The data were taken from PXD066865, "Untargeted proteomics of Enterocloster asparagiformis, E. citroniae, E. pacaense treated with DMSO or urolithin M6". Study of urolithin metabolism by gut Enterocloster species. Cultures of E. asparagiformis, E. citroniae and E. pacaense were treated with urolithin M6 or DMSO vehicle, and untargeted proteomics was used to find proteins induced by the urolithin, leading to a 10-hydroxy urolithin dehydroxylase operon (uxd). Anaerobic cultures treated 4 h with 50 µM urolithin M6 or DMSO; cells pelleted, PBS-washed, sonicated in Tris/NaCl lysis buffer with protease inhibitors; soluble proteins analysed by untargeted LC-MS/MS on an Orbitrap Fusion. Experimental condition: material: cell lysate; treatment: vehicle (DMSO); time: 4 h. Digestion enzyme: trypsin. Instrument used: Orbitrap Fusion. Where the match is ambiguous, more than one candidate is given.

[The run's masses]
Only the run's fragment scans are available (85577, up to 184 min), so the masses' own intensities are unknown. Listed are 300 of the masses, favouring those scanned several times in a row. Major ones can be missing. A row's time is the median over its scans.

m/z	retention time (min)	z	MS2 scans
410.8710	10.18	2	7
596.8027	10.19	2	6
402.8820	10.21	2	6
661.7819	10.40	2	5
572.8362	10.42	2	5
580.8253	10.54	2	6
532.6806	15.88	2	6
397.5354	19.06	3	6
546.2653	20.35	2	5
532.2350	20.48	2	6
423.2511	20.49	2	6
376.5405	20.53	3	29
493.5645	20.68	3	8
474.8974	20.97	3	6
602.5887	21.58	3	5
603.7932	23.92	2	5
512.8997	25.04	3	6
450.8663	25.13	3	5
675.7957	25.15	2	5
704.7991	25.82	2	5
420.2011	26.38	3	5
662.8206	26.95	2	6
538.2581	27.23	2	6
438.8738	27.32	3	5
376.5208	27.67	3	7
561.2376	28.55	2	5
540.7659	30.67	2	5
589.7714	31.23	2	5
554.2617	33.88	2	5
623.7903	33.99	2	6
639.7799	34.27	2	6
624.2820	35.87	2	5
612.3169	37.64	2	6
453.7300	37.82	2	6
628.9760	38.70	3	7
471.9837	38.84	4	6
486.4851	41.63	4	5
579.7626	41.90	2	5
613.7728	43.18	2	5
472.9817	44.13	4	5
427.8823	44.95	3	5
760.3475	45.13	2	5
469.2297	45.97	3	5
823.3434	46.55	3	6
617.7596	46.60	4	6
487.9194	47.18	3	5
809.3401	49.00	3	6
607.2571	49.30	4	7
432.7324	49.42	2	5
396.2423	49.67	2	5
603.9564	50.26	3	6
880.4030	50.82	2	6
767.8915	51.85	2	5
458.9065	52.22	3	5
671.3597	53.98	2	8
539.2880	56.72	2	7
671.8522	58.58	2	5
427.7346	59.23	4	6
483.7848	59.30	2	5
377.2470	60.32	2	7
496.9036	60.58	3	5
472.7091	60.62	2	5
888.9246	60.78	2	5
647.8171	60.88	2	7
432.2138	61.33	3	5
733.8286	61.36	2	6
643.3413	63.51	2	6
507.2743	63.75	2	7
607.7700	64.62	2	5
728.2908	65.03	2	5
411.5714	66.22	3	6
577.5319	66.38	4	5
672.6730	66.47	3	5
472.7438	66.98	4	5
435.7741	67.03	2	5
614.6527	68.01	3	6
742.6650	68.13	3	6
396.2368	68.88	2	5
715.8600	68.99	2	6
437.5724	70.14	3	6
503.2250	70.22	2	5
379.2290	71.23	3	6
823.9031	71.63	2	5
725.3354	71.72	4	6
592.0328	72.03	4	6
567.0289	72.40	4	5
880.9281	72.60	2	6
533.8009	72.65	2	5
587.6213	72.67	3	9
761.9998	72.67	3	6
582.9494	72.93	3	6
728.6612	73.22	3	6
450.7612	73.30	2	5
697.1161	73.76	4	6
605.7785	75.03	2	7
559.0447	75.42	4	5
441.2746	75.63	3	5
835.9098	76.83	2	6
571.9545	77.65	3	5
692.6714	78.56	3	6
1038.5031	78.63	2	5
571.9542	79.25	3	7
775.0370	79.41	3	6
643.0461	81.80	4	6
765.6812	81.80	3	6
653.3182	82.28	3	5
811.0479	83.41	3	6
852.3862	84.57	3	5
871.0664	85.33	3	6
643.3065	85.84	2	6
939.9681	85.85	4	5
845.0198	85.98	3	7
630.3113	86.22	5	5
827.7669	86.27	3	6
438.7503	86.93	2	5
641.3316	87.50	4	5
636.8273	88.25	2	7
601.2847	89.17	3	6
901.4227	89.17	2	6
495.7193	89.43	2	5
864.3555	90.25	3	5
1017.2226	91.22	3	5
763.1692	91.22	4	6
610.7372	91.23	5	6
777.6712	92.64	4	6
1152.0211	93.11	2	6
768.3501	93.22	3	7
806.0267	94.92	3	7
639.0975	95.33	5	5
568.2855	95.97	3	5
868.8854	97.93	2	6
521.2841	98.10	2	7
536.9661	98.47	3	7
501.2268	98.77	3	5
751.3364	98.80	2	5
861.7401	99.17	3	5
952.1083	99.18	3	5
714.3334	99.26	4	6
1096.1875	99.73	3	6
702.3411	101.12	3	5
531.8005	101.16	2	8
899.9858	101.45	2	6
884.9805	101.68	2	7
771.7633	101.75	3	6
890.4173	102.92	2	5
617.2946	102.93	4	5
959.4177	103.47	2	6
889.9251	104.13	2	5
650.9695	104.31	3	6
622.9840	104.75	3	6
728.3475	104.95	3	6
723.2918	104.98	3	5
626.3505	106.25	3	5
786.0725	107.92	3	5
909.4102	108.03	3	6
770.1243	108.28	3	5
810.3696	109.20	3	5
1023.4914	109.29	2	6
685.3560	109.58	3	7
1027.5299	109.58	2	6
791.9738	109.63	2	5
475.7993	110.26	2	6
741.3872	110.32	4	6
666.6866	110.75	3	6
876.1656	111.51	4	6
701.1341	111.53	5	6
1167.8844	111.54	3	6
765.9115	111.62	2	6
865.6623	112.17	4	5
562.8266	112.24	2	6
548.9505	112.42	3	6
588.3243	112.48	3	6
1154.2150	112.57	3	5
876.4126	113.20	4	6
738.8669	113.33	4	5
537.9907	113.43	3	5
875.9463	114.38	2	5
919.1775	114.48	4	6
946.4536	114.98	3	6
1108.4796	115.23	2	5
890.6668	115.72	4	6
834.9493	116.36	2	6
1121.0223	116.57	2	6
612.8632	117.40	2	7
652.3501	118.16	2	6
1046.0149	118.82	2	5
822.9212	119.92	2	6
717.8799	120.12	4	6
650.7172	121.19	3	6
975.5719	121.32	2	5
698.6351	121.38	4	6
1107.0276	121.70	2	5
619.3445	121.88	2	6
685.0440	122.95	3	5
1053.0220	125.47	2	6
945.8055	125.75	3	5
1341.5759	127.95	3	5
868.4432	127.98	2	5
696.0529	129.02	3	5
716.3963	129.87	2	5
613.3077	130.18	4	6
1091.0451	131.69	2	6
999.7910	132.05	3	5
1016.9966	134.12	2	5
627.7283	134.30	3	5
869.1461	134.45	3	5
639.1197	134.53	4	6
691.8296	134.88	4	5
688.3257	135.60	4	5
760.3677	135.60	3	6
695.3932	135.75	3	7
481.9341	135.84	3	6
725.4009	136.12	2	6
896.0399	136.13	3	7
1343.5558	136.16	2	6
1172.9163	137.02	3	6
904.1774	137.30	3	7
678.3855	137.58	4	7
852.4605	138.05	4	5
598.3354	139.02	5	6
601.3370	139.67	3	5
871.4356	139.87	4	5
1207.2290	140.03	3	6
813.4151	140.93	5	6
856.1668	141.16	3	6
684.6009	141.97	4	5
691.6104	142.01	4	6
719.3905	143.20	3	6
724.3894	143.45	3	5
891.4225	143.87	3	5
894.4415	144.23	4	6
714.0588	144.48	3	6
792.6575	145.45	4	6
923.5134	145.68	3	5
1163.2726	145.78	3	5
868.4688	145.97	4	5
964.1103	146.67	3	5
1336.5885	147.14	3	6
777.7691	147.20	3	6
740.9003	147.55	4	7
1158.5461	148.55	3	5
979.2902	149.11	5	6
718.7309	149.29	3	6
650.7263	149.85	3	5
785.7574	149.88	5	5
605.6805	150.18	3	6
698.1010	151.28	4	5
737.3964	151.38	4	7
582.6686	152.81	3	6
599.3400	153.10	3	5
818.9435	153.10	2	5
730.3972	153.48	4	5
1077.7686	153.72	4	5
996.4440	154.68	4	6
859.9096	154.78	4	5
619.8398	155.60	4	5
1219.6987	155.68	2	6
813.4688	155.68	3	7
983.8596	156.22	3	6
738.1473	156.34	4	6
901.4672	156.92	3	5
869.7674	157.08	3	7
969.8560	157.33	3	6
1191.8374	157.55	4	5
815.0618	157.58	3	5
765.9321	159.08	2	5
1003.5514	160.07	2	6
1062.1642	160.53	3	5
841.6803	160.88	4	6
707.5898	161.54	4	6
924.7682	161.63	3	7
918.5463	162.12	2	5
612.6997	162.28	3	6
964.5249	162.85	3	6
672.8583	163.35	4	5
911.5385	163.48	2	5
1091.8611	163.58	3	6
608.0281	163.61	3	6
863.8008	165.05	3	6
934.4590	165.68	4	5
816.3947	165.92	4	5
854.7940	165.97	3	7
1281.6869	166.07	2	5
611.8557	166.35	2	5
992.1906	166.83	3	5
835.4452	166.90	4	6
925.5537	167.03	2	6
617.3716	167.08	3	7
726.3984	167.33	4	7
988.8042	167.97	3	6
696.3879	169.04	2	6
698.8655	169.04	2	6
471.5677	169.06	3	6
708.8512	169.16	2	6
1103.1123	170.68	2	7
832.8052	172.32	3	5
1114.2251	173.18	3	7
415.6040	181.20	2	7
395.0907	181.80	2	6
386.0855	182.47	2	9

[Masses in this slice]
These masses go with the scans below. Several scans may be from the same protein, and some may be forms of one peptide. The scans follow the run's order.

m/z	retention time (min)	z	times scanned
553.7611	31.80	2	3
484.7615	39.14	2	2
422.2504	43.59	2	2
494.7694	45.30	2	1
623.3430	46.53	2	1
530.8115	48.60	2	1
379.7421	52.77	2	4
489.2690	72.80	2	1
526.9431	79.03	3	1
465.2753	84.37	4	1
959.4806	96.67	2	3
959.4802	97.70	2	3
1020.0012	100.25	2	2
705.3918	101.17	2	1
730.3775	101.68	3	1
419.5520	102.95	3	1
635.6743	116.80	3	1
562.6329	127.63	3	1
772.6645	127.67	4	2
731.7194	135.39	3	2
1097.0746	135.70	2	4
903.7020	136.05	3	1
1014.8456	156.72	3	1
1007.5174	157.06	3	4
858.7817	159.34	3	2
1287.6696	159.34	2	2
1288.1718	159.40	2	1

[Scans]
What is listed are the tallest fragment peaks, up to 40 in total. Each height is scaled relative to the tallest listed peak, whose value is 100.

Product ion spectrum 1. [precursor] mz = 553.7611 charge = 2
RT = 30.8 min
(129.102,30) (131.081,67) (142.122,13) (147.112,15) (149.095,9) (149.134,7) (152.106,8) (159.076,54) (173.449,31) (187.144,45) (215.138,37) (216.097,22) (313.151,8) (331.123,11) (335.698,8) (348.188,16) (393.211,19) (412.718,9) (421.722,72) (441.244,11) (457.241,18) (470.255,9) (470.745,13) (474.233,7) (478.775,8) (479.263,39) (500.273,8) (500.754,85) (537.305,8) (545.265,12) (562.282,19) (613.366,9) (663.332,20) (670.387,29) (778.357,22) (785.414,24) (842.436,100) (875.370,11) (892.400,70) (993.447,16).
Fragment assignments: no ion series assigned
Candidates: no peptide assigned

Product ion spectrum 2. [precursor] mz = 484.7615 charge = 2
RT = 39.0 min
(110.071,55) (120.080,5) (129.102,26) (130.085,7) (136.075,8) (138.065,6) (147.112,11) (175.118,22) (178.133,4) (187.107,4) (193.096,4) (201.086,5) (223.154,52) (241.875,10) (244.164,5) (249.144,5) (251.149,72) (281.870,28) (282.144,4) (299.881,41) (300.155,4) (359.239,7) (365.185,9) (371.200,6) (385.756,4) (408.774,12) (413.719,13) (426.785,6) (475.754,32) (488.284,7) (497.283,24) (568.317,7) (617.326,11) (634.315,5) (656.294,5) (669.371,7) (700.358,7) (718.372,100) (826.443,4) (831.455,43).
Fragment assignments:
175.118	y1 +R
359.239	y3 +IA
488.284	y4 +E
617.326	y5 +E
718.372	y6 +T
831.455	y7 +L
251.149	b2 +HL
700.358	y6-H2O
223.154	a2
475.754	prec-H2O++
110.071	Imm-H
Candidates:
1. HLTEEIAR (very high)

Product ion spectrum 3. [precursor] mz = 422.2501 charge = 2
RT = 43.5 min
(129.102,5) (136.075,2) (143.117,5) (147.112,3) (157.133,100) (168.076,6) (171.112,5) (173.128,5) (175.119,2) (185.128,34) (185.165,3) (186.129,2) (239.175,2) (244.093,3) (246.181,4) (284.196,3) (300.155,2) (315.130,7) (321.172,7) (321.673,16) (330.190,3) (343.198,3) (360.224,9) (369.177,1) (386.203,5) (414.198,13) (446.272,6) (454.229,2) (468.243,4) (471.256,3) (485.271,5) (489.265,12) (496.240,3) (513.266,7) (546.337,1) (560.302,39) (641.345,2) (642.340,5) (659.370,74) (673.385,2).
Fragment assignments:
147.112	y1 +K
246.181	y2 +V
360.224	y3 +N
489.265	y4 +E
560.302	y5 +A
659.370	y6 +V
330.190	y6++
185.128	b2 +AI
284.196	b3 +V
129.102	y1-H2O
343.198	y3-NH3
471.256	y4-H2O
642.340	y6-NH3
321.673	y6-NH3++
157.133	a2
143.117	int(VA-CO)
171.112	int(VA)
244.093	int(EN)
300.155	int(VAE)
315.130	int(AEN)
414.198	int(VAEN)
186.129	b2 13C
Candidates:
1. AIVAENVK (high)

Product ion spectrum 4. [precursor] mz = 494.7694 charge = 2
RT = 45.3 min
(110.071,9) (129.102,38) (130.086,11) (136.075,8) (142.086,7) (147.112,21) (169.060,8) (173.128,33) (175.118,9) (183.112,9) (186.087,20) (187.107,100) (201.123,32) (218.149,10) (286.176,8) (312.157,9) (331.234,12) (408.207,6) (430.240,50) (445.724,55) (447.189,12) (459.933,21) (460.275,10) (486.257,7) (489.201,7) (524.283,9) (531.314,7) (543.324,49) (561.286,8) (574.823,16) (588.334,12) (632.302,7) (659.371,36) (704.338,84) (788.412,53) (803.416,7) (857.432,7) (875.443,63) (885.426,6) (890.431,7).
Fragment assignments:
147.112	y1 +K
218.149	y2 +A
331.234	y3 +I
460.275	y4 +E
588.334	y5 +Q
659.371	y6 +A
788.412	y7 +E
875.443	y8 +S
201.123	b2 +LS
129.102	y1-H2O
130.086	y1-NH3
857.432	y8-H2O
183.112	b2-H2O
312.157	b3-H2O
173.128	a2
486.257	prec-NH3++
Candidates:
1. LSEAQEIAK (very high)

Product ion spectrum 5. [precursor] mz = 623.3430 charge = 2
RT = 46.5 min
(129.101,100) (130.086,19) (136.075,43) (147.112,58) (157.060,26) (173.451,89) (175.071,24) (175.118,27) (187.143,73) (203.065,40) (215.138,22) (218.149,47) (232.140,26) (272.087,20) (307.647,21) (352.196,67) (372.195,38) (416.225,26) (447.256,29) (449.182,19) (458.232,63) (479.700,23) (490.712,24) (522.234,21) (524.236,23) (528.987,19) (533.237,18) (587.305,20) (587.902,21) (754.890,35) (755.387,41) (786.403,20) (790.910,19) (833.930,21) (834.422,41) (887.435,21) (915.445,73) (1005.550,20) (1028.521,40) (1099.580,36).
Fragment assignments:
147.112	y1 +K
218.149	y2 +A
587.305	b5
786.403	b7 +AQ
915.445	b8 +E
458.232	b8++
1028.521	b9 +I
1099.580	b10 +A
129.101	y1-H2O
130.086	y1-NH3
Candidates:
1. TRLSEAQEIAK (high)

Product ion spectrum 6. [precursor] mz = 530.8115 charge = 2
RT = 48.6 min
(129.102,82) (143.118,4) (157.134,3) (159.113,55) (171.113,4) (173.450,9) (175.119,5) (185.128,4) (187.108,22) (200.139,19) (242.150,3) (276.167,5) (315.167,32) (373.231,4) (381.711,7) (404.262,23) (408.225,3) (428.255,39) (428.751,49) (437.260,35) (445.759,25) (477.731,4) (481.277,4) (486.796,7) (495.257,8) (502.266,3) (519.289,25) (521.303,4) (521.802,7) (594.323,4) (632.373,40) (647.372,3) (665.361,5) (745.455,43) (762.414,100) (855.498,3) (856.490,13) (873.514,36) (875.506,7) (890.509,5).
Fragment assignments:
408.225	y4
495.257	y5 +S
594.323	y6 +V
665.361	y7 +A
762.414	y8 +P
381.711	y8++
890.509	y9 +K
445.759	y9++
481.277	y10++ +A
171.113	b2 +VA
129.102	y1-H2O
187.108	y2-NH3
143.118	a2
521.802	prec-H2O++
502.266	int(PAVSF)
Candidates:
1. VAKPAVSFGGK (very high)
Probably mixed in: SVQLLDKTR, charge 2, m/z 530.31; its peaks: y1 175.119, y2 276.167, b3 315.167, y3 404.262, y4 519.289, y5 632.373, y6 745.455, y7 873.514

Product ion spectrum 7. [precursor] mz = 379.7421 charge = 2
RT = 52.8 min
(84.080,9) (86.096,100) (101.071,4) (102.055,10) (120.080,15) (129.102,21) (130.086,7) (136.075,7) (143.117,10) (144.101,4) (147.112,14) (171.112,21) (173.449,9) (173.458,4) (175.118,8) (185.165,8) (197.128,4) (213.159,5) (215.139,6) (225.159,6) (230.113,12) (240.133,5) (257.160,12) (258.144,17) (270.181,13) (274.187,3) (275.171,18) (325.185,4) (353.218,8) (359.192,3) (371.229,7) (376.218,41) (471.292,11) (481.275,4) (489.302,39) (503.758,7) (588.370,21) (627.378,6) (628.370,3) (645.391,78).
Fragment assignments:
147.112	y1 +K
275.171	y2 +Q
376.218	y3 +T
489.302	y4 +L
588.370	y5 +V
645.391	y6 +G
171.112	b2 +LG
270.181	b3 +V
129.102	y1-H2O
130.086	y1-NH3
257.160	y2-H2O
258.144	y2-NH3
359.192	y3-NH3
471.292	y4-H2O
627.378	y6-H2O
628.370	y6-NH3
143.117	a2
371.229	prec-NH3++
185.165	int(VL-CO)
197.128	int(LT-H2O)
213.159	int(VL)
215.139	int(LT)
230.113	int(TQ)
84.080	Imm-K-NH3
86.096	Imm-L/I
101.071	Imm-Q
Candidates:
1. LGVLTQK (very high)

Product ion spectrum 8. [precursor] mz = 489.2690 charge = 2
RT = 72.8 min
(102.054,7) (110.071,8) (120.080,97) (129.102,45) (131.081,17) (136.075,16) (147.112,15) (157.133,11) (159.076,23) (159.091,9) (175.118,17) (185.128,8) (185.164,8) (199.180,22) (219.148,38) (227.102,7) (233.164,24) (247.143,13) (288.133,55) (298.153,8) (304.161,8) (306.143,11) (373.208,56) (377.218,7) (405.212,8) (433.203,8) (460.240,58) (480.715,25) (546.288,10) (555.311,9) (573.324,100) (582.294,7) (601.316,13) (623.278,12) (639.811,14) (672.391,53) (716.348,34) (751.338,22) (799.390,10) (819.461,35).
Fragment assignments:
147.112	y1 +K
373.208	y3 +PE
460.240	y4 +S
573.324	y5 +L
672.391	y6 +V
819.461	y7 +F
159.076	b2 +GT
306.143	b3 +F
405.212	b4 +V
129.102	y1-H2O
555.311	y5-H2O
288.133	b3-H2O
131.081	a2
377.218	a4
219.148	int(FV-CO)
227.102	int(PE)
247.143	int(FV)
102.054	Imm-E
120.080	Imm-F
Candidates:
1. GTFVLSPEK (very high)

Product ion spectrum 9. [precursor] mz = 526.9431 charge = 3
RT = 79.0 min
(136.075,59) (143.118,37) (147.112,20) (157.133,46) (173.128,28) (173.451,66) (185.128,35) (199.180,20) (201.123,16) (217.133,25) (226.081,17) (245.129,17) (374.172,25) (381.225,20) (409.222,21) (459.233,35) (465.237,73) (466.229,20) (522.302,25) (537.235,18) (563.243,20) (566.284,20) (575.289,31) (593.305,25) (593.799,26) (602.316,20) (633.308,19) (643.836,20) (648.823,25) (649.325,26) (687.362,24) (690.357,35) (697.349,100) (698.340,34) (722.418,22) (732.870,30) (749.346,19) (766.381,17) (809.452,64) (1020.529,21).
Fragment assignments:
147.112	y1 +K
381.225	y3 +PH
1020.529	y8
575.289	y9++ +E
648.823	y10++ +F
697.349	y11++ +P
465.237	y11+++
732.870	y12++ +A
185.128	b2 +IA
566.284	y9-H2O++
157.133	a2
374.172	int(PFE)
537.235	int(PFEY)
136.075	Imm-Y
649.325	y10++ 13C
Candidates:
1. IAPFEYFSNKPHK selected as M+1 (very high)

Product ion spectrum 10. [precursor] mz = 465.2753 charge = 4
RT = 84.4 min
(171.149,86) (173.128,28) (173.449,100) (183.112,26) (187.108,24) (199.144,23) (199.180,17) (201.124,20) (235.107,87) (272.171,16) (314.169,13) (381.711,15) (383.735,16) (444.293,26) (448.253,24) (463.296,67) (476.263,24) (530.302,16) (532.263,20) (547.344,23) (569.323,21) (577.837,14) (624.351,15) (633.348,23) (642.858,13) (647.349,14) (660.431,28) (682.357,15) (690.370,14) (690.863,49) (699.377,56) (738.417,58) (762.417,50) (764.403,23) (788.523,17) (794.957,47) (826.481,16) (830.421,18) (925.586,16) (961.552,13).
Fragment assignments:
762.417	y8
381.711	y8++
961.552	y10 +AK
738.417	y14++
794.957	y15++ +L
530.302	y15+++
187.108	y2-NH3
647.349	y7-H2O
Candidates:
1. LGVLTQK(cm)VAKPAVSFGGK (very low)
2. LGVLTQKVAK(cm)PAVSFGGK (very low)

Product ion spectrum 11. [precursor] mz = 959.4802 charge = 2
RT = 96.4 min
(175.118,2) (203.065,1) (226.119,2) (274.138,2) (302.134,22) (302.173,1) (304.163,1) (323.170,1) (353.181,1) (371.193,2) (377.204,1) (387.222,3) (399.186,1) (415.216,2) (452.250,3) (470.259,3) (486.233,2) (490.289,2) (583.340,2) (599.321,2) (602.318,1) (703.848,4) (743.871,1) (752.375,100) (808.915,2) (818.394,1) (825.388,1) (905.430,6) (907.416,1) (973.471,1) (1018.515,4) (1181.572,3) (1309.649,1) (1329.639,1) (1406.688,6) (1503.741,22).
Fragment assignments:
175.118	y1 +R
304.163	y2 +E
602.318	y5 +ANI
818.394	y7 +SE
905.430	y8 +S
1018.515	y9 +I
1181.572	y10 +Y
1309.649	y11 +Q
1406.688	y12 +P
703.848	y12++
1503.741	y13 +P
752.375	y13++
808.915	y14++ +I
203.065	b2 +SD
302.134	b3 +V
415.216	b4 +I
274.138	a3
387.222	a4
226.119	int(PQ)
323.170	int(PPQ)
486.233	int(PPQY)
599.321	int(PPQYI)
Candidates:
1. SDVIPPQYISSEANIER (very high)

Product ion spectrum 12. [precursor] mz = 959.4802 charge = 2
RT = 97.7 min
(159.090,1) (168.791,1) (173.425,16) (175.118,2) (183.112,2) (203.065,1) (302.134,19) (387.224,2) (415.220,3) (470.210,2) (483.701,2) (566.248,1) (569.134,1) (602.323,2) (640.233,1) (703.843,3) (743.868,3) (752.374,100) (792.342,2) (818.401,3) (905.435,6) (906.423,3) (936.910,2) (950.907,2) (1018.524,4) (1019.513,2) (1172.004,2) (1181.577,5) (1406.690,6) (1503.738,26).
The same precursor as scan 11. Recurring here: that scan's y7, y8, y9, y10, y12, y12++, y13 and y13++.
Fragment assignments:
175.118	y1 +R
602.323	y5
818.401	y7 +SE
905.435	y8 +S
1018.524	y9 +I
1181.577	y10 +Y
1406.690	y12 +PQ
703.843	y12++
1503.738	y13 +P
752.374	y13++
203.065	b2 +SD
302.134	b3 +V
415.220	b4 +I
743.868	y13-NH3++
387.224	a4
Candidates:
1. SDVIPPQYISSEANIER (very high)

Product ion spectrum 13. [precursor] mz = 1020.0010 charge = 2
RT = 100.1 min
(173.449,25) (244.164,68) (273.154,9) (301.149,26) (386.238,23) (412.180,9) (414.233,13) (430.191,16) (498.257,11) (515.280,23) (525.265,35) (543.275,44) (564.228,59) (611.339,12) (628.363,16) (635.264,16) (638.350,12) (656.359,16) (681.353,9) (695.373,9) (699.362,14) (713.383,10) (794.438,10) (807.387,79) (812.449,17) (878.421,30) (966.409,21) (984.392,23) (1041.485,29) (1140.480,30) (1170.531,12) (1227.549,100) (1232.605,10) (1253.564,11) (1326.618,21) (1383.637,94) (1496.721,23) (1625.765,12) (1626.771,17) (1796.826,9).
Fragment assignments:
244.164	y2 +PK
807.387	y7
878.421	y8 +A
1041.485	y9 +Y
1170.531	y10 +E
1227.549	y11 +G
1326.618	y12 +V
1383.637	y13 +G
1496.721	y14 +I
1625.765	y15 +E
414.233	b5
543.275	b6 +E
656.359	b7 +I
713.383	b8 +G
812.449	b9 +V
1232.605	b13
525.265	b6-H2O
638.350	b7-H2O
695.373	b8-H2O
794.438	b9-H2O
386.238	a5
515.280	a6
628.363	a7
301.149	int(GSGV)
564.228	int(PSTYD)
1626.771	y15 13C
Candidates:
1. IGSGVEIGVGEYAPSTYDPK (very high)

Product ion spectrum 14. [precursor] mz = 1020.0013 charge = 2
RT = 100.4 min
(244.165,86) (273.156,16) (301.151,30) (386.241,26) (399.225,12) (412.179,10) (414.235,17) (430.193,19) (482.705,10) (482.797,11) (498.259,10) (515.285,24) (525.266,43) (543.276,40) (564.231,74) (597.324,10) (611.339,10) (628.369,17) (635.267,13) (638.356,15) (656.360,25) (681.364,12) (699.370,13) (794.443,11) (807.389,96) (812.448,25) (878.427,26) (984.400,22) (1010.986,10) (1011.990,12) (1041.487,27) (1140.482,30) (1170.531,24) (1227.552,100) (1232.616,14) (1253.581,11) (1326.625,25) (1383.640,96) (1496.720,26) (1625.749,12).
The same precursor as scan 13 and at about the same time. Shared peaks include that scan's y7, y8, y9, y10, y11, y12, y13 and y14.
Fragment assignments:
244.165	y2 +PK
807.389	y7
878.427	y8 +A
1041.487	y9 +Y
1170.531	y10 +E
1227.552	y11 +G
1326.625	y12 +V
1383.640	y13 +G
1496.720	y14 +I
414.235	b5
543.276	b6 +E
656.360	b7 +I
812.448	b9 +GV
1232.616	b13
525.266	b6-H2O
638.356	b7-H2O
794.443	b9-H2O
386.241	a5
515.285	a6
628.369	a7
1010.986	prec-H2O++
301.151	int(GSGV)
399.225	int(GVEI)
564.231	int(PSTYD)
Candidates:
1. IGSGVEIGVGEYAPSTYDPK (very high)

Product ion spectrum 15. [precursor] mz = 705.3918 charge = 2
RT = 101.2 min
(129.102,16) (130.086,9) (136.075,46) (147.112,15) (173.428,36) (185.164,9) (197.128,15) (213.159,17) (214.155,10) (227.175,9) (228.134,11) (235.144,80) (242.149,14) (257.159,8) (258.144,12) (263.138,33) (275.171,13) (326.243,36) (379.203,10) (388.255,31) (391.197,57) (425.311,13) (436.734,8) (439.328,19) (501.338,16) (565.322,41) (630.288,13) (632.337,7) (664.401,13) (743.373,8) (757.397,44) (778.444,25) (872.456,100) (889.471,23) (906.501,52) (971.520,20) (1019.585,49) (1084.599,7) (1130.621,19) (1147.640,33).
Fragment assignments:
147.112	y1 +K
275.171	y2 +Q
388.255	y3 +L
501.338	y4 +I
664.401	y5 +Y
778.444	y6 +N
906.501	y7 +Q
1019.585	y8 +I
1147.640	y9 +Q
263.138	b2 +YV
391.197	b3 +Q
632.337	b5 +IQ
129.102	y1-H2O
130.086	y1-NH3
257.159	y2-H2O
258.144	y2-NH3
889.471	y7-NH3
1130.621	y9-NH3
235.144	a2
214.155	int(QI-CO)
227.175	int(IL)
228.134	int(VQ)
242.149	int(QI)
136.075	Imm-Y
Candidates:
1. YVQIQNYILQK (very high)

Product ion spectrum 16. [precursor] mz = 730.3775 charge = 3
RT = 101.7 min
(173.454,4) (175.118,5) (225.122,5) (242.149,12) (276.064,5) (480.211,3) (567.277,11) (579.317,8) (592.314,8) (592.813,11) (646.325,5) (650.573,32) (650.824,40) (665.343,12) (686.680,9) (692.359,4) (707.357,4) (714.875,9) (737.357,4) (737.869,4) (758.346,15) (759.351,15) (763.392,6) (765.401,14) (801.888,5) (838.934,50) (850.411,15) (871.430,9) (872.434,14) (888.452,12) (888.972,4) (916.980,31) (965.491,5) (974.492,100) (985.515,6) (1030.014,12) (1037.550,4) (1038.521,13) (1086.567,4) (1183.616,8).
Fragment assignments:
175.118	y1 +R
888.452	y8
579.317	y10++ +RI
665.343	y12++ +GD
714.875	y13++ +V
765.401	y14++ +T
838.934	y15++ +F
916.980	y17++ +GV
974.492	y18++ +D
1038.521	y19++ +Q
242.149	b2 +IQ
965.491	y18-H2O++
1030.014	y19-NH3++
225.122	b2-NH3
Candidates:
1. IQDGVFTVGDRIPSEAELSR (very high)

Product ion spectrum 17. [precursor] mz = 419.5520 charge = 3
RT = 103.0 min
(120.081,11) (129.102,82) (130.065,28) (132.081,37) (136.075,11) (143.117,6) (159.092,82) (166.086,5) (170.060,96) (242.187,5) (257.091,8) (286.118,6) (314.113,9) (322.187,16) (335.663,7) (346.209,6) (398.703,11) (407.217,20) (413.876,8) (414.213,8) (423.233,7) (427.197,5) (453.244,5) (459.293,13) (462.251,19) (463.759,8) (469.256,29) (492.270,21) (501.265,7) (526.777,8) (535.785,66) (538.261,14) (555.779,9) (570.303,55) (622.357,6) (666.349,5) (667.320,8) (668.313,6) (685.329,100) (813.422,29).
Fragment assignments:
166.086	y1 +F
322.187	y2 +R
469.256	y3 +F
570.303	y4 +T
685.329	y5 +D
813.422	y6 +K
407.217	y6++
463.759	y7++ +L
492.270	y8++ +G
535.785	y9++ +S
667.320	y5-H2O
398.703	y6-NH3++
526.777	y9-H2O++
335.663	b6-NH3++
413.876	prec-NH3+++
242.187	int(LK)
120.081	Imm-F
159.092	Imm-W
414.213	prec-NH3+++ 13C
Candidates:
1. WSGLKDTFRF (very high)

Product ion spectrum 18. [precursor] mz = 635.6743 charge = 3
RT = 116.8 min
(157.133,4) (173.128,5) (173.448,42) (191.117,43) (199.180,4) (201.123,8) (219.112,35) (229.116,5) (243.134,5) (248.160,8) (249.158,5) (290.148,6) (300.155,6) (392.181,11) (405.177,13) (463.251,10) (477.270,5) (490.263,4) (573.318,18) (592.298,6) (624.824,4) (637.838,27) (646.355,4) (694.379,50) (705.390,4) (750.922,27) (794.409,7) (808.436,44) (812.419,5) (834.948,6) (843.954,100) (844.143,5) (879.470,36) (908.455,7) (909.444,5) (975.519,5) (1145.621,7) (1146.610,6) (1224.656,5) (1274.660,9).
Fragment assignments:
248.160	y2 +TK
463.251	y4 +SQ
592.298	y5 +E
975.519	y8 +NRL
1145.621	y10 +GI
573.318	y10++
1274.660	y11 +E
637.838	y11++
694.379	y12++ +I
750.922	y13++ +I
808.436	y14++ +D
843.954	y15++ +A
879.470	y16++ +A
219.112	b2 +FA
290.148	b3 +A
405.177	b4 +D
834.948	y15-H2O++
191.117	a2
201.123	int(DI-CO)
229.116	int(DI)
243.134	int(IE)
300.155	int(ADI)
Candidates:
1. FAADIIEGINRLESQTK (very high)

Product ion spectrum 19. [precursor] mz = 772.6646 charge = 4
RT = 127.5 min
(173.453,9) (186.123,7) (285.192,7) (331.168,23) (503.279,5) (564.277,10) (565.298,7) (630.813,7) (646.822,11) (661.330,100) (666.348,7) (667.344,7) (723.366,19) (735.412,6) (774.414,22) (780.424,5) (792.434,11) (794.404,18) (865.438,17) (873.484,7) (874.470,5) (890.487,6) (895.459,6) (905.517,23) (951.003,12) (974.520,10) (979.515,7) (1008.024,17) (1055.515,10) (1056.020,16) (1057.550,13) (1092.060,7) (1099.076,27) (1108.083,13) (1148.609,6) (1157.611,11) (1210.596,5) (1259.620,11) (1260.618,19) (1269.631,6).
Fragment assignments:
564.277	y4
661.330	y5 +P
331.168	y5++
774.414	y6 +L
873.484	y7 +V
974.520	y8 +T
1092.060	y19++
1148.609	y20++ +I
735.412	b7
792.434	b8 +G
905.517	b9 +I
951.003	b17++
979.515	b18++ +G
1008.024	b19++ +G
1057.550	b20++ +V
1108.083	b21++ +T
1157.611	b22++ +V
874.470	b25+++ +LPP
1099.076	b21-H2O++
Candidates:
1. LNSHIGIGIPWDLDRNVGGVTVLPPYER (high)

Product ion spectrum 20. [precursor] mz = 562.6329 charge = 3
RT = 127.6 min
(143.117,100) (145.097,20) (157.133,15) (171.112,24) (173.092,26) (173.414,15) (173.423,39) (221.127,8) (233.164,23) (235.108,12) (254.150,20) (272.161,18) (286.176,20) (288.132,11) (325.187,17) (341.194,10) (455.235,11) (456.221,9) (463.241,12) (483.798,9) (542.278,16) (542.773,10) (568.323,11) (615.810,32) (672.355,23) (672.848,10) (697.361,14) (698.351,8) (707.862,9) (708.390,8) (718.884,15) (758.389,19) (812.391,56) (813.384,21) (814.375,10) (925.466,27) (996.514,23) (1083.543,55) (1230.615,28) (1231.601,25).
Fragment assignments:
341.194	y3 +GHK
455.235	y4 +N
568.323	y5 +I
697.361	y6 +E
812.391	y7 +D
925.466	y8 +L
463.241	y8++
996.514	y9 +A
1083.543	y10 +S
542.278	y10++
1230.615	y11 +F
615.810	y11++
672.355	y12++ +I
707.862	y13++ +A
758.389	y14++ +T
171.112	b2 +GI
272.161	b3 +T
254.150	b3-H2O
325.187	b4-H2O
143.117	a2
145.097	int(TA-CO)
173.092	int(TA)
235.108	int(FS)
286.176	int(ITA)
Candidates:
1. GITAIFSALDEINGHK (very high)

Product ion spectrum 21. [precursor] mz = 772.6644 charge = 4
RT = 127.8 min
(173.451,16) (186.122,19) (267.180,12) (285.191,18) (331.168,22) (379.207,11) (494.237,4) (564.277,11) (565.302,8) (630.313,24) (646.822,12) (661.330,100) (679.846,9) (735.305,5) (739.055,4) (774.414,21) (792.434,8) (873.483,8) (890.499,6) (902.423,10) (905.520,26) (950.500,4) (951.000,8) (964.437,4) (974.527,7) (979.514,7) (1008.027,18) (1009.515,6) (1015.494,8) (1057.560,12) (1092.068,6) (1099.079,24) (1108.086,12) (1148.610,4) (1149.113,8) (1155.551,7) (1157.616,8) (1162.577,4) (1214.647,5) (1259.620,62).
Same precursor as scan 19 and at about the same time. Shared peaks include scan 19's y4, y5, y5++, y6, y7, y8, y19++ and y20++.
Fragment assignments:
564.277	y4
661.330	y5 +P
331.168	y5++
774.414	y6 +L
873.483	y7 +V
974.527	y8 +T
950.500	y17++
1092.068	y19++ +PW
1148.610	y20++ +I
565.302	b5
792.434	b8 +GIG
905.520	b9 +I
951.000	b17++
979.514	b18++ +G
1008.027	b19++ +G
1057.560	b20++ +V
1108.086	b21++ +T
739.055	b21+++
1157.616	b22++ +V
1099.079	b21-H2O++
1149.113	b22-NH3++
Candidates:
1. LNSHIGIGIPWDLDRNVGGVTVLPPYER (high)

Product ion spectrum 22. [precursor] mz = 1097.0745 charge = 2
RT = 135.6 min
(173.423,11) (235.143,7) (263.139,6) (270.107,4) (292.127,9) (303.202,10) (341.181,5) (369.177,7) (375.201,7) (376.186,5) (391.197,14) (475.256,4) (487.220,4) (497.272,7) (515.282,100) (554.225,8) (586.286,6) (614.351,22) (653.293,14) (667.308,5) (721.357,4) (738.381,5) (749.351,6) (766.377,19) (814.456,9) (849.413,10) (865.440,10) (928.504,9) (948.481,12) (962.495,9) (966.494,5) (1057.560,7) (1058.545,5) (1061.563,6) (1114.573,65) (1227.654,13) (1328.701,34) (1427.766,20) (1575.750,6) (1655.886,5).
Fragment assignments:
303.202	y3 +GVK
515.282	y5 +PD
614.351	y6 +V
814.456	y8 +SI
928.504	y9 +N
1057.560	y10 +E
1114.573	y11 +G
1227.654	y12 +I
1328.701	y13 +T
1427.766	y14 +V
1655.886	y16 +DI
263.139	b2 +VY
391.197	b3 +Q
653.293	b5 +FD
766.377	b6 +I
865.440	b7 +V
966.494	b8 +T
497.272	y5-H2O
749.351	b6-NH3
948.481	b8-H2O
1061.563	b9-H2O
235.143	a2
738.381	a6
270.107	int(PDG)
292.127	int(YQ)
369.177	int(VPDG)
376.186	int(FDI)
475.256	int(FDIV)
554.225	int(YQFD)
Candidates:
1. VYQFDIVTIGENSIVPDGVK (very high)

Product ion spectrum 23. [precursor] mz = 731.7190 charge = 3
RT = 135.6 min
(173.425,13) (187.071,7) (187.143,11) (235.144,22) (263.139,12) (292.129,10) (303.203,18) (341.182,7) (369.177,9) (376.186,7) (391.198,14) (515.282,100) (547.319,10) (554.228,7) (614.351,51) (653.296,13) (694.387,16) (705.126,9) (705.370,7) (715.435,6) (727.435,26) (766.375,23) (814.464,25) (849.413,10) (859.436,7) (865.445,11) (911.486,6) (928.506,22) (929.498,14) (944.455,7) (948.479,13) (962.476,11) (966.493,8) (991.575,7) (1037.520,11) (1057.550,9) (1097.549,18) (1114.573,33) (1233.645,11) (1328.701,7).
Same neutral mass as scan 22, in a different charge state and at about the same time. Shared peaks include that scan's y3, y5, y6, y8, y9, y10, y11 and y13.
Fragment assignments:
303.203	y3 +GVK
515.282	y5 +PD
614.351	y6 +V
727.435	y7 +I
814.464	y8 +S
928.506	y9 +N
1057.550	y10 +E
1114.573	y11 +G
1328.701	y13 +TI
263.139	b2 +VY
391.198	b3 +Q
653.296	b5 +FD
766.375	b6 +I
865.445	b7 +V
966.493	b8 +T
911.486	y9-NH3
1097.549	y11-NH3
948.479	b8-H2O
235.144	a2
187.071	int(GE)
292.129	int(YQ)
369.177	int(VPDG)
376.186	int(FDI)
554.228	int(YQFD)
Candidates:
1. VYQFDIVTIGENSIVPDGVK (very high)

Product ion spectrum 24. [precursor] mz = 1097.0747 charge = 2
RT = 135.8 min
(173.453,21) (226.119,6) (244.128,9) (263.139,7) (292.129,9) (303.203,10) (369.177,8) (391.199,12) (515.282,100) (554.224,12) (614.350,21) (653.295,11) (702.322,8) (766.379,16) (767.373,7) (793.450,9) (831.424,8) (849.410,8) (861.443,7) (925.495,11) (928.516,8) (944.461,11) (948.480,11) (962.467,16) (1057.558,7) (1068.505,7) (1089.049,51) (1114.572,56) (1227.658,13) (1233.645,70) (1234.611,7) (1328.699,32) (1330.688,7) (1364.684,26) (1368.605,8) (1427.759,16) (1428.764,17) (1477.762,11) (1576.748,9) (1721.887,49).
The same neutral mass as scan 23, at another charge and at about the same time. Shared peaks include scan 23's b6, y3, y5, y6, y9, y10, y11 and y13.
Fragment assignments:
303.203	y3 +GVK
515.282	y5 +PD
614.350	y6 +V
928.516	y9 +NSI
1057.558	y10 +E
1114.572	y11 +G
1227.658	y12 +I
1328.699	y13 +T
1427.759	y14 +V
263.139	b2 +VY
391.199	b3 +Q
653.295	b5 +FD
766.379	b6 +I
948.480	b8-H2O
292.129	int(YQ)
369.177	int(VPDG)
554.224	int(YQFD)
1428.764	y14 13C
Candidates:
1. VYQFDIVTIGENSIVPDGVK (very high)

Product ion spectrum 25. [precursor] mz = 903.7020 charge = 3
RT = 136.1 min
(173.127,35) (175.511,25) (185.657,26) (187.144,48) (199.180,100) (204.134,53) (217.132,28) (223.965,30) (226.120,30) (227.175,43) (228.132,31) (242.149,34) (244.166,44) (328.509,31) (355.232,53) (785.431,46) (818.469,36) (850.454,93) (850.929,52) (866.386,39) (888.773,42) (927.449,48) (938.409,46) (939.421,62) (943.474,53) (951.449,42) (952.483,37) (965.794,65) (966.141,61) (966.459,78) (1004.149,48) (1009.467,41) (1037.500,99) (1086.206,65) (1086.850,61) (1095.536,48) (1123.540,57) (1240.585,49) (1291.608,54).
Fragment assignments: no ion series assigned
Candidates: none found

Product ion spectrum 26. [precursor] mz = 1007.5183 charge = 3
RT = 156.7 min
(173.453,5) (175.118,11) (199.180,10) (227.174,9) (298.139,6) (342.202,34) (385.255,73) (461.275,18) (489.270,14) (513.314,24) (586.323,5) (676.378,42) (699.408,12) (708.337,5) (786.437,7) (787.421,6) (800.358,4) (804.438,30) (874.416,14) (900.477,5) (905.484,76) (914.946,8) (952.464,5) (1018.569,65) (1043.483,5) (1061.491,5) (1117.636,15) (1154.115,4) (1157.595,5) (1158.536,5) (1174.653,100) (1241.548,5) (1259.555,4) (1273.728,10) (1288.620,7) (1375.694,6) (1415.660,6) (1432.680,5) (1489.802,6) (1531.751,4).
Fragment assignments:
175.118	y1 +R
385.255	y3 +PL
513.314	y4 +Q
676.378	y5 +Y
804.438	y6 +Q
905.484	y7 +T
1018.569	y8 +L
1117.636	y9 +V
1174.653	y10 +G
1273.728	y11 +V
1489.802	y13 +DT
227.174	b2 +II
342.202	b3 +D
489.270	b4 +F
586.323	b5 +P
699.408	b6 +L
786.437	b7 +S
900.477	b8 +N
1061.491	b9 +C[+58.0055]
1288.620	b11 +IN
1432.680	b13 +SG
1531.751	b14 +V
1043.483	b9-H2O
1415.660	b13-NH3
199.180	a2
461.275	a4
Candidates:
1. IIDFPLSNC[+58.0055]INSGVDTVGVLTQYQPLR (high)

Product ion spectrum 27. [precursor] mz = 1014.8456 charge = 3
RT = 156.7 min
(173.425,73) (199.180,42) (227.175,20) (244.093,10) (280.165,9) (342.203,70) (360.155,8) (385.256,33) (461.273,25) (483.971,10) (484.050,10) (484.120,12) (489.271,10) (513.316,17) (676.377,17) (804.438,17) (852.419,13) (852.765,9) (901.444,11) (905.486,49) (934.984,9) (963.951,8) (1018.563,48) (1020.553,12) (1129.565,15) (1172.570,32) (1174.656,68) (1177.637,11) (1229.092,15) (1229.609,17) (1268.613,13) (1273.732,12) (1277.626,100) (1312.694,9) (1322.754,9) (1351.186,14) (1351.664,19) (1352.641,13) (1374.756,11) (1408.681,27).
Fragment assignments:
385.256	y3 +PLR
513.316	y4 +Q
676.377	y5 +Y
804.438	y6 +Q
905.486	y7 +T
1018.563	y8 +L
1174.656	y10 +GV
1273.732	y11 +V
1374.756	y12 +T
934.984	y17++
1172.570	y21++
1229.092	y22++ +L
1277.626	y23++ +P
1408.681	y25++ +DF
227.175	b2 +II
342.203	b3 +D
489.271	b4 +F
1268.613	y23-H2O++
199.180	a2
461.273	a4
360.155	int(DFP)
Candidates:
1. IIDFPLSNC(cm)INSGVDTVGVLTQYQPLR + a sodium ion in place of a proton (+21.982 Da) (site open) (low)

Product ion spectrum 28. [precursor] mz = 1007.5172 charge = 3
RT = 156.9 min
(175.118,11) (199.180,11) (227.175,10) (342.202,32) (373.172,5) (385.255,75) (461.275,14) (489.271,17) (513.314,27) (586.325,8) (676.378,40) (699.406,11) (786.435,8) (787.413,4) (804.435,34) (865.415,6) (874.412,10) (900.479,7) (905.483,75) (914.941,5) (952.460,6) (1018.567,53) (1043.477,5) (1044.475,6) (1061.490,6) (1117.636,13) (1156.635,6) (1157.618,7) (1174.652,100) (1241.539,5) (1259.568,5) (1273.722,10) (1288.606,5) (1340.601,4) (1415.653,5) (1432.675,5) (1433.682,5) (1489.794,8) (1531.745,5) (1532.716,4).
The same precursor as scan 26 and at about the same time. Recurring here: that scan's y5, y6, y7, y8, y9, y10, y11 and y13.
Fragment assignments:
175.118	y1 +R
385.255	y3 +PL
513.314	y4 +Q
676.378	y5 +Y
804.435	y6 +Q
905.483	y7 +T
1018.567	y8 +L
1117.636	y9 +V
1174.652	y10 +G
1273.722	y11 +V
1489.794	y13 +DT
227.175	b2 +II
342.202	b3 +D
489.271	b4 +F
586.325	b5 +P
699.406	b6 +L
786.435	b7 +S
900.479	b8 +N
1061.490	b9 +C[+58.0055]
1432.675	b13
1531.745	b14 +V
787.413	y6-NH3
1156.635	y10-H2O
1157.618	y10-NH3
1043.477	b9-H2O
1044.475	b9-NH3
1415.653	b13-NH3
199.180	a2
461.275	a4
373.172	int(GVDT)
1433.682	b13 13C
Candidates:
1. IIDFPLSNC[+58.0055]INSGVDTVGVLTQYQPLR (high)

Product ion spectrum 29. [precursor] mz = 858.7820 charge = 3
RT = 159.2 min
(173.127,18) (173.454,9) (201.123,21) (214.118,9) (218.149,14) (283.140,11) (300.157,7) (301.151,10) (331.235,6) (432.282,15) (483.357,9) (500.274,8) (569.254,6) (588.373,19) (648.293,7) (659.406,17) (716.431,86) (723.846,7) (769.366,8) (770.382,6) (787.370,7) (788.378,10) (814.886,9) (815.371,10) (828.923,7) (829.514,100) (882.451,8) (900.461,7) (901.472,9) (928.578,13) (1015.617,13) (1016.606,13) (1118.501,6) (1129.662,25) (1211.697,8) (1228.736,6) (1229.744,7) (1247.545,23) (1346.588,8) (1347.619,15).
Fragment assignments:
218.149	y2 +AK
331.235	y3 +I
432.282	y4 +T
588.373	y6 +GV
659.406	y7 +A
716.431	y8 +G
829.514	y9 +I
928.578	y10 +V
1015.617	y11 +S
1129.662	y12 +N
1228.736	y13 +V
201.123	b2 +SI
500.274	b5 +IGE
787.370	b8 +GTE
900.461	b9 +I
1118.501	b11 +C[+58.0055]G
1247.545	b12 +E
1346.588	b13 +V
1211.697	y13-NH3
828.923	y17-H2O++
769.366	b8-H2O
882.451	b9-H2O
173.127	a2
214.118	int(VN)
283.140	int(VNS-H2O)
300.157	int(IGE)
301.151	int(VNS)
1229.744	y13 13C
Candidates:
1. SIIGEGTEIC[+58.0055]GEVVNSVIGAGVTIAK (high)

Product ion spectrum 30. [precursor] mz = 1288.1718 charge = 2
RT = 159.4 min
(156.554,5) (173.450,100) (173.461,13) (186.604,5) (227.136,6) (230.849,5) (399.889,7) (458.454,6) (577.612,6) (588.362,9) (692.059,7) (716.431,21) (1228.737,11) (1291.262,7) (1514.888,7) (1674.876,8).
Fragment assignments:
588.362	y6
716.431	y8 +GA
1228.737	y13
1674.876	y17
Candidates:
1. SIIGEGTEIC[+58.0055]GEVVNSVIGAGVTIAK selected as M+1 (low)

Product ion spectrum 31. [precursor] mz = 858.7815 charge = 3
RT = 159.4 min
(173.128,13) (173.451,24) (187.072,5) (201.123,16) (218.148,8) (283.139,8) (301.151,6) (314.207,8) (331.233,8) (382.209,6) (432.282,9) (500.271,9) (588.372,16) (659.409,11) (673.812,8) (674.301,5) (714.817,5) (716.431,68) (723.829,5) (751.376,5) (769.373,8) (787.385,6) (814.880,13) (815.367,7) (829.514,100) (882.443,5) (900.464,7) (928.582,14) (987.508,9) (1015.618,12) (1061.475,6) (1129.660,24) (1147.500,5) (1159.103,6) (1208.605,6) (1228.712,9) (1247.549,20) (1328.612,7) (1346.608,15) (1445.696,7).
Same precursor as scan 29 and at about the same time. Shared peaks include that scan's y6, y7, y8, y9, y10, y11, y12 and y13.
Fragment assignments:
218.148	y2 +AK
331.233	y3 +I
432.282	y4 +T
588.372	y6 +GV
659.409	y7 +A
716.431	y8 +G
829.514	y9 +I
928.582	y10 +V
1015.618	y11 +S
1129.660	y12 +N
1228.712	y13 +V
201.123	b2 +SI
314.207	b3 +I
500.271	b5 +GE
787.385	b8 +GTE
900.464	b9 +I
1061.475	b10 +C[+58.0055]
1247.549	b12 +GE
1346.608	b13 +V
1445.696	b14 +V
769.373	b8-H2O
882.443	b9-H2O
1328.612	b13-H2O
173.128	a2
187.072	int(GE)
283.139	int(VNS-H2O)
301.151	int(VNS)
Candidates:
1. SIIGEGTEIC[+58.0055]GEVVNSVIGAGVTIAK (high)

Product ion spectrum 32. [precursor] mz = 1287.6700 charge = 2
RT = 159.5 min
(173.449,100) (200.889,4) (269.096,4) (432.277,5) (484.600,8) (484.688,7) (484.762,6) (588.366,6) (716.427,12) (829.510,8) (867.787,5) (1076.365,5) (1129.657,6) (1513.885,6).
The same neutral mass as scan 29, at another charge and at about the same time. The peaks in common include that scan's y4, y6, y8, y9 and y12.
Fragment assignments:
432.277	y4
588.366	y6 +GV
716.427	y8 +GA
829.510	y9 +I
1129.657	y12 +NSV
1513.885	y16
Candidates:
1. SIIGEGTEIC[+58.0055]GEVVNSVIGAGVTIAK (low)

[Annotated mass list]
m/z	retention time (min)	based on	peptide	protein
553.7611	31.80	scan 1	unknown	-
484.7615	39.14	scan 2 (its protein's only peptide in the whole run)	HLTEEIAR	Rad50/SbcC-type AAA domain-containing protein (C0CUR7) (rests on one peptide)
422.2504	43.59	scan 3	AIVAENVK	a variant or close relative of glgC
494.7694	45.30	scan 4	LSEAQEIAK	Orotate phosphoribosyltransferase (A0AA41FAM2)
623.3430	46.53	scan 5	TRLSEAQEIAK	Orotate phosphoribosyltransferase (A0AA41FAM2)
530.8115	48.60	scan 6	VAKPAVSFGGK	glgC
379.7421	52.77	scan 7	LGVLTQK	glgC
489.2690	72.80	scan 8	GTFVLSPEK	GntR family transcriptional regulator (A0A3E2VNP5)
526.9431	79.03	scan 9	IAPFEYFSNKPHK selected as M+1	GntR family transcriptional regulator (A0A3E2VNP5)
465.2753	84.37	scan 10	LGVLTQK(cm)VAKPAVSFGGK (only a guess)	glgC, if the peptide is right
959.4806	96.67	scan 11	SDVIPPQYISSEANIER	a variant or close relative of glgC
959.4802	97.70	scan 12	SDVIPPQYISSEANIER	a variant or close relative of glgC
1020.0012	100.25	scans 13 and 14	IGSGVEIGVGEYAPSTYDPK	a variant or close relative of glgC
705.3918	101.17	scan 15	YVQIQNYILQK	GntR family transcriptional regulator (A0A3E2VNP5)
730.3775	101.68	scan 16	IQDGVFTVGDRIPSEAELSR	GntR family transcriptional regulator (A0A3E2VNP5)
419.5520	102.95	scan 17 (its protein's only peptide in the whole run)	WSGLKDTFRF	rfbC (rests on one peptide)
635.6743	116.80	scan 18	FAADIIEGINRLESQTK	Isoprenyl transferase (A0ABV1DCW5)
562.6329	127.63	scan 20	GITAIFSALDEINGHK	Orotate phosphoribosyltransferase (A0AA41FAM2)
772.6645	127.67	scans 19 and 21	LNSHIGIGIPWDLDRNVGGVTVLPPYER	glgC
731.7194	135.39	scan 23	VYQFDIVTIGENSIVPDGVK	a variant or close relative of glgC
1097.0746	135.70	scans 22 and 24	VYQFDIVTIGENSIVPDGVK	a variant or close relative of glgC
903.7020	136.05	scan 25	unknown	-
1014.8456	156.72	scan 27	IIDFPLSNC(cm)INSGVDTVGVLTQYQPLR, carrying a sodium ion in place of a proton (+21.982 Da) at an undetermined site (only a guess)	glgC, if the peptide is right
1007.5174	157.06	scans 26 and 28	IIDFPLSNC[+58.0055]INSGVDTVGVLTQYQPLR	glgC
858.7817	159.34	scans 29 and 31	SIIGEGTEIC[+58.0055]GEVVNSVIGAGVTIAK	a variant or close relative of glgC
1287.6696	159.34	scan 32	SIIGEGTEIC[+58.0055]GEVVNSVIGAGVTIAK (uncertain)	a variant or close relative of glgC, if the peptide is right
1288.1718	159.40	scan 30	SIIGEGTEIC[+58.0055]GEVVNSVIGAGVTIAK selected as M+1 (uncertain)	a variant or close relative of glgC, if the peptide is right

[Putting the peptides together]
- Scans 3, 6, 7, 11, 12, 13, 14, 19, 21, 22, 23, 24, 26, 28, 29 and 31: 9 peptides of Glucose-1-phosphate adenylyltransferase (glgC, A0A3E2VRS8, Enterocloster citroniae) or of its close relatives. Scans 10, 27, 30 and 32 may belong here too.
- Scans 4, 5 and 20: 3 peptides of Orotate phosphoribosyltransferase (ABID13_004185, A0AA41FAM2, Enterocloster citroniae). These scans cover residues 42-52 and 155-170 of its 212 residues.
- Scans 8, 9, 15 and 16: 4 peptides of GntR family transcriptional regulator (ABID13_002998, A0A3E2VNP5, Enterocloster citroniae). These scans cover residues 13-43, 72-80 and 95-107 of its 247 residues.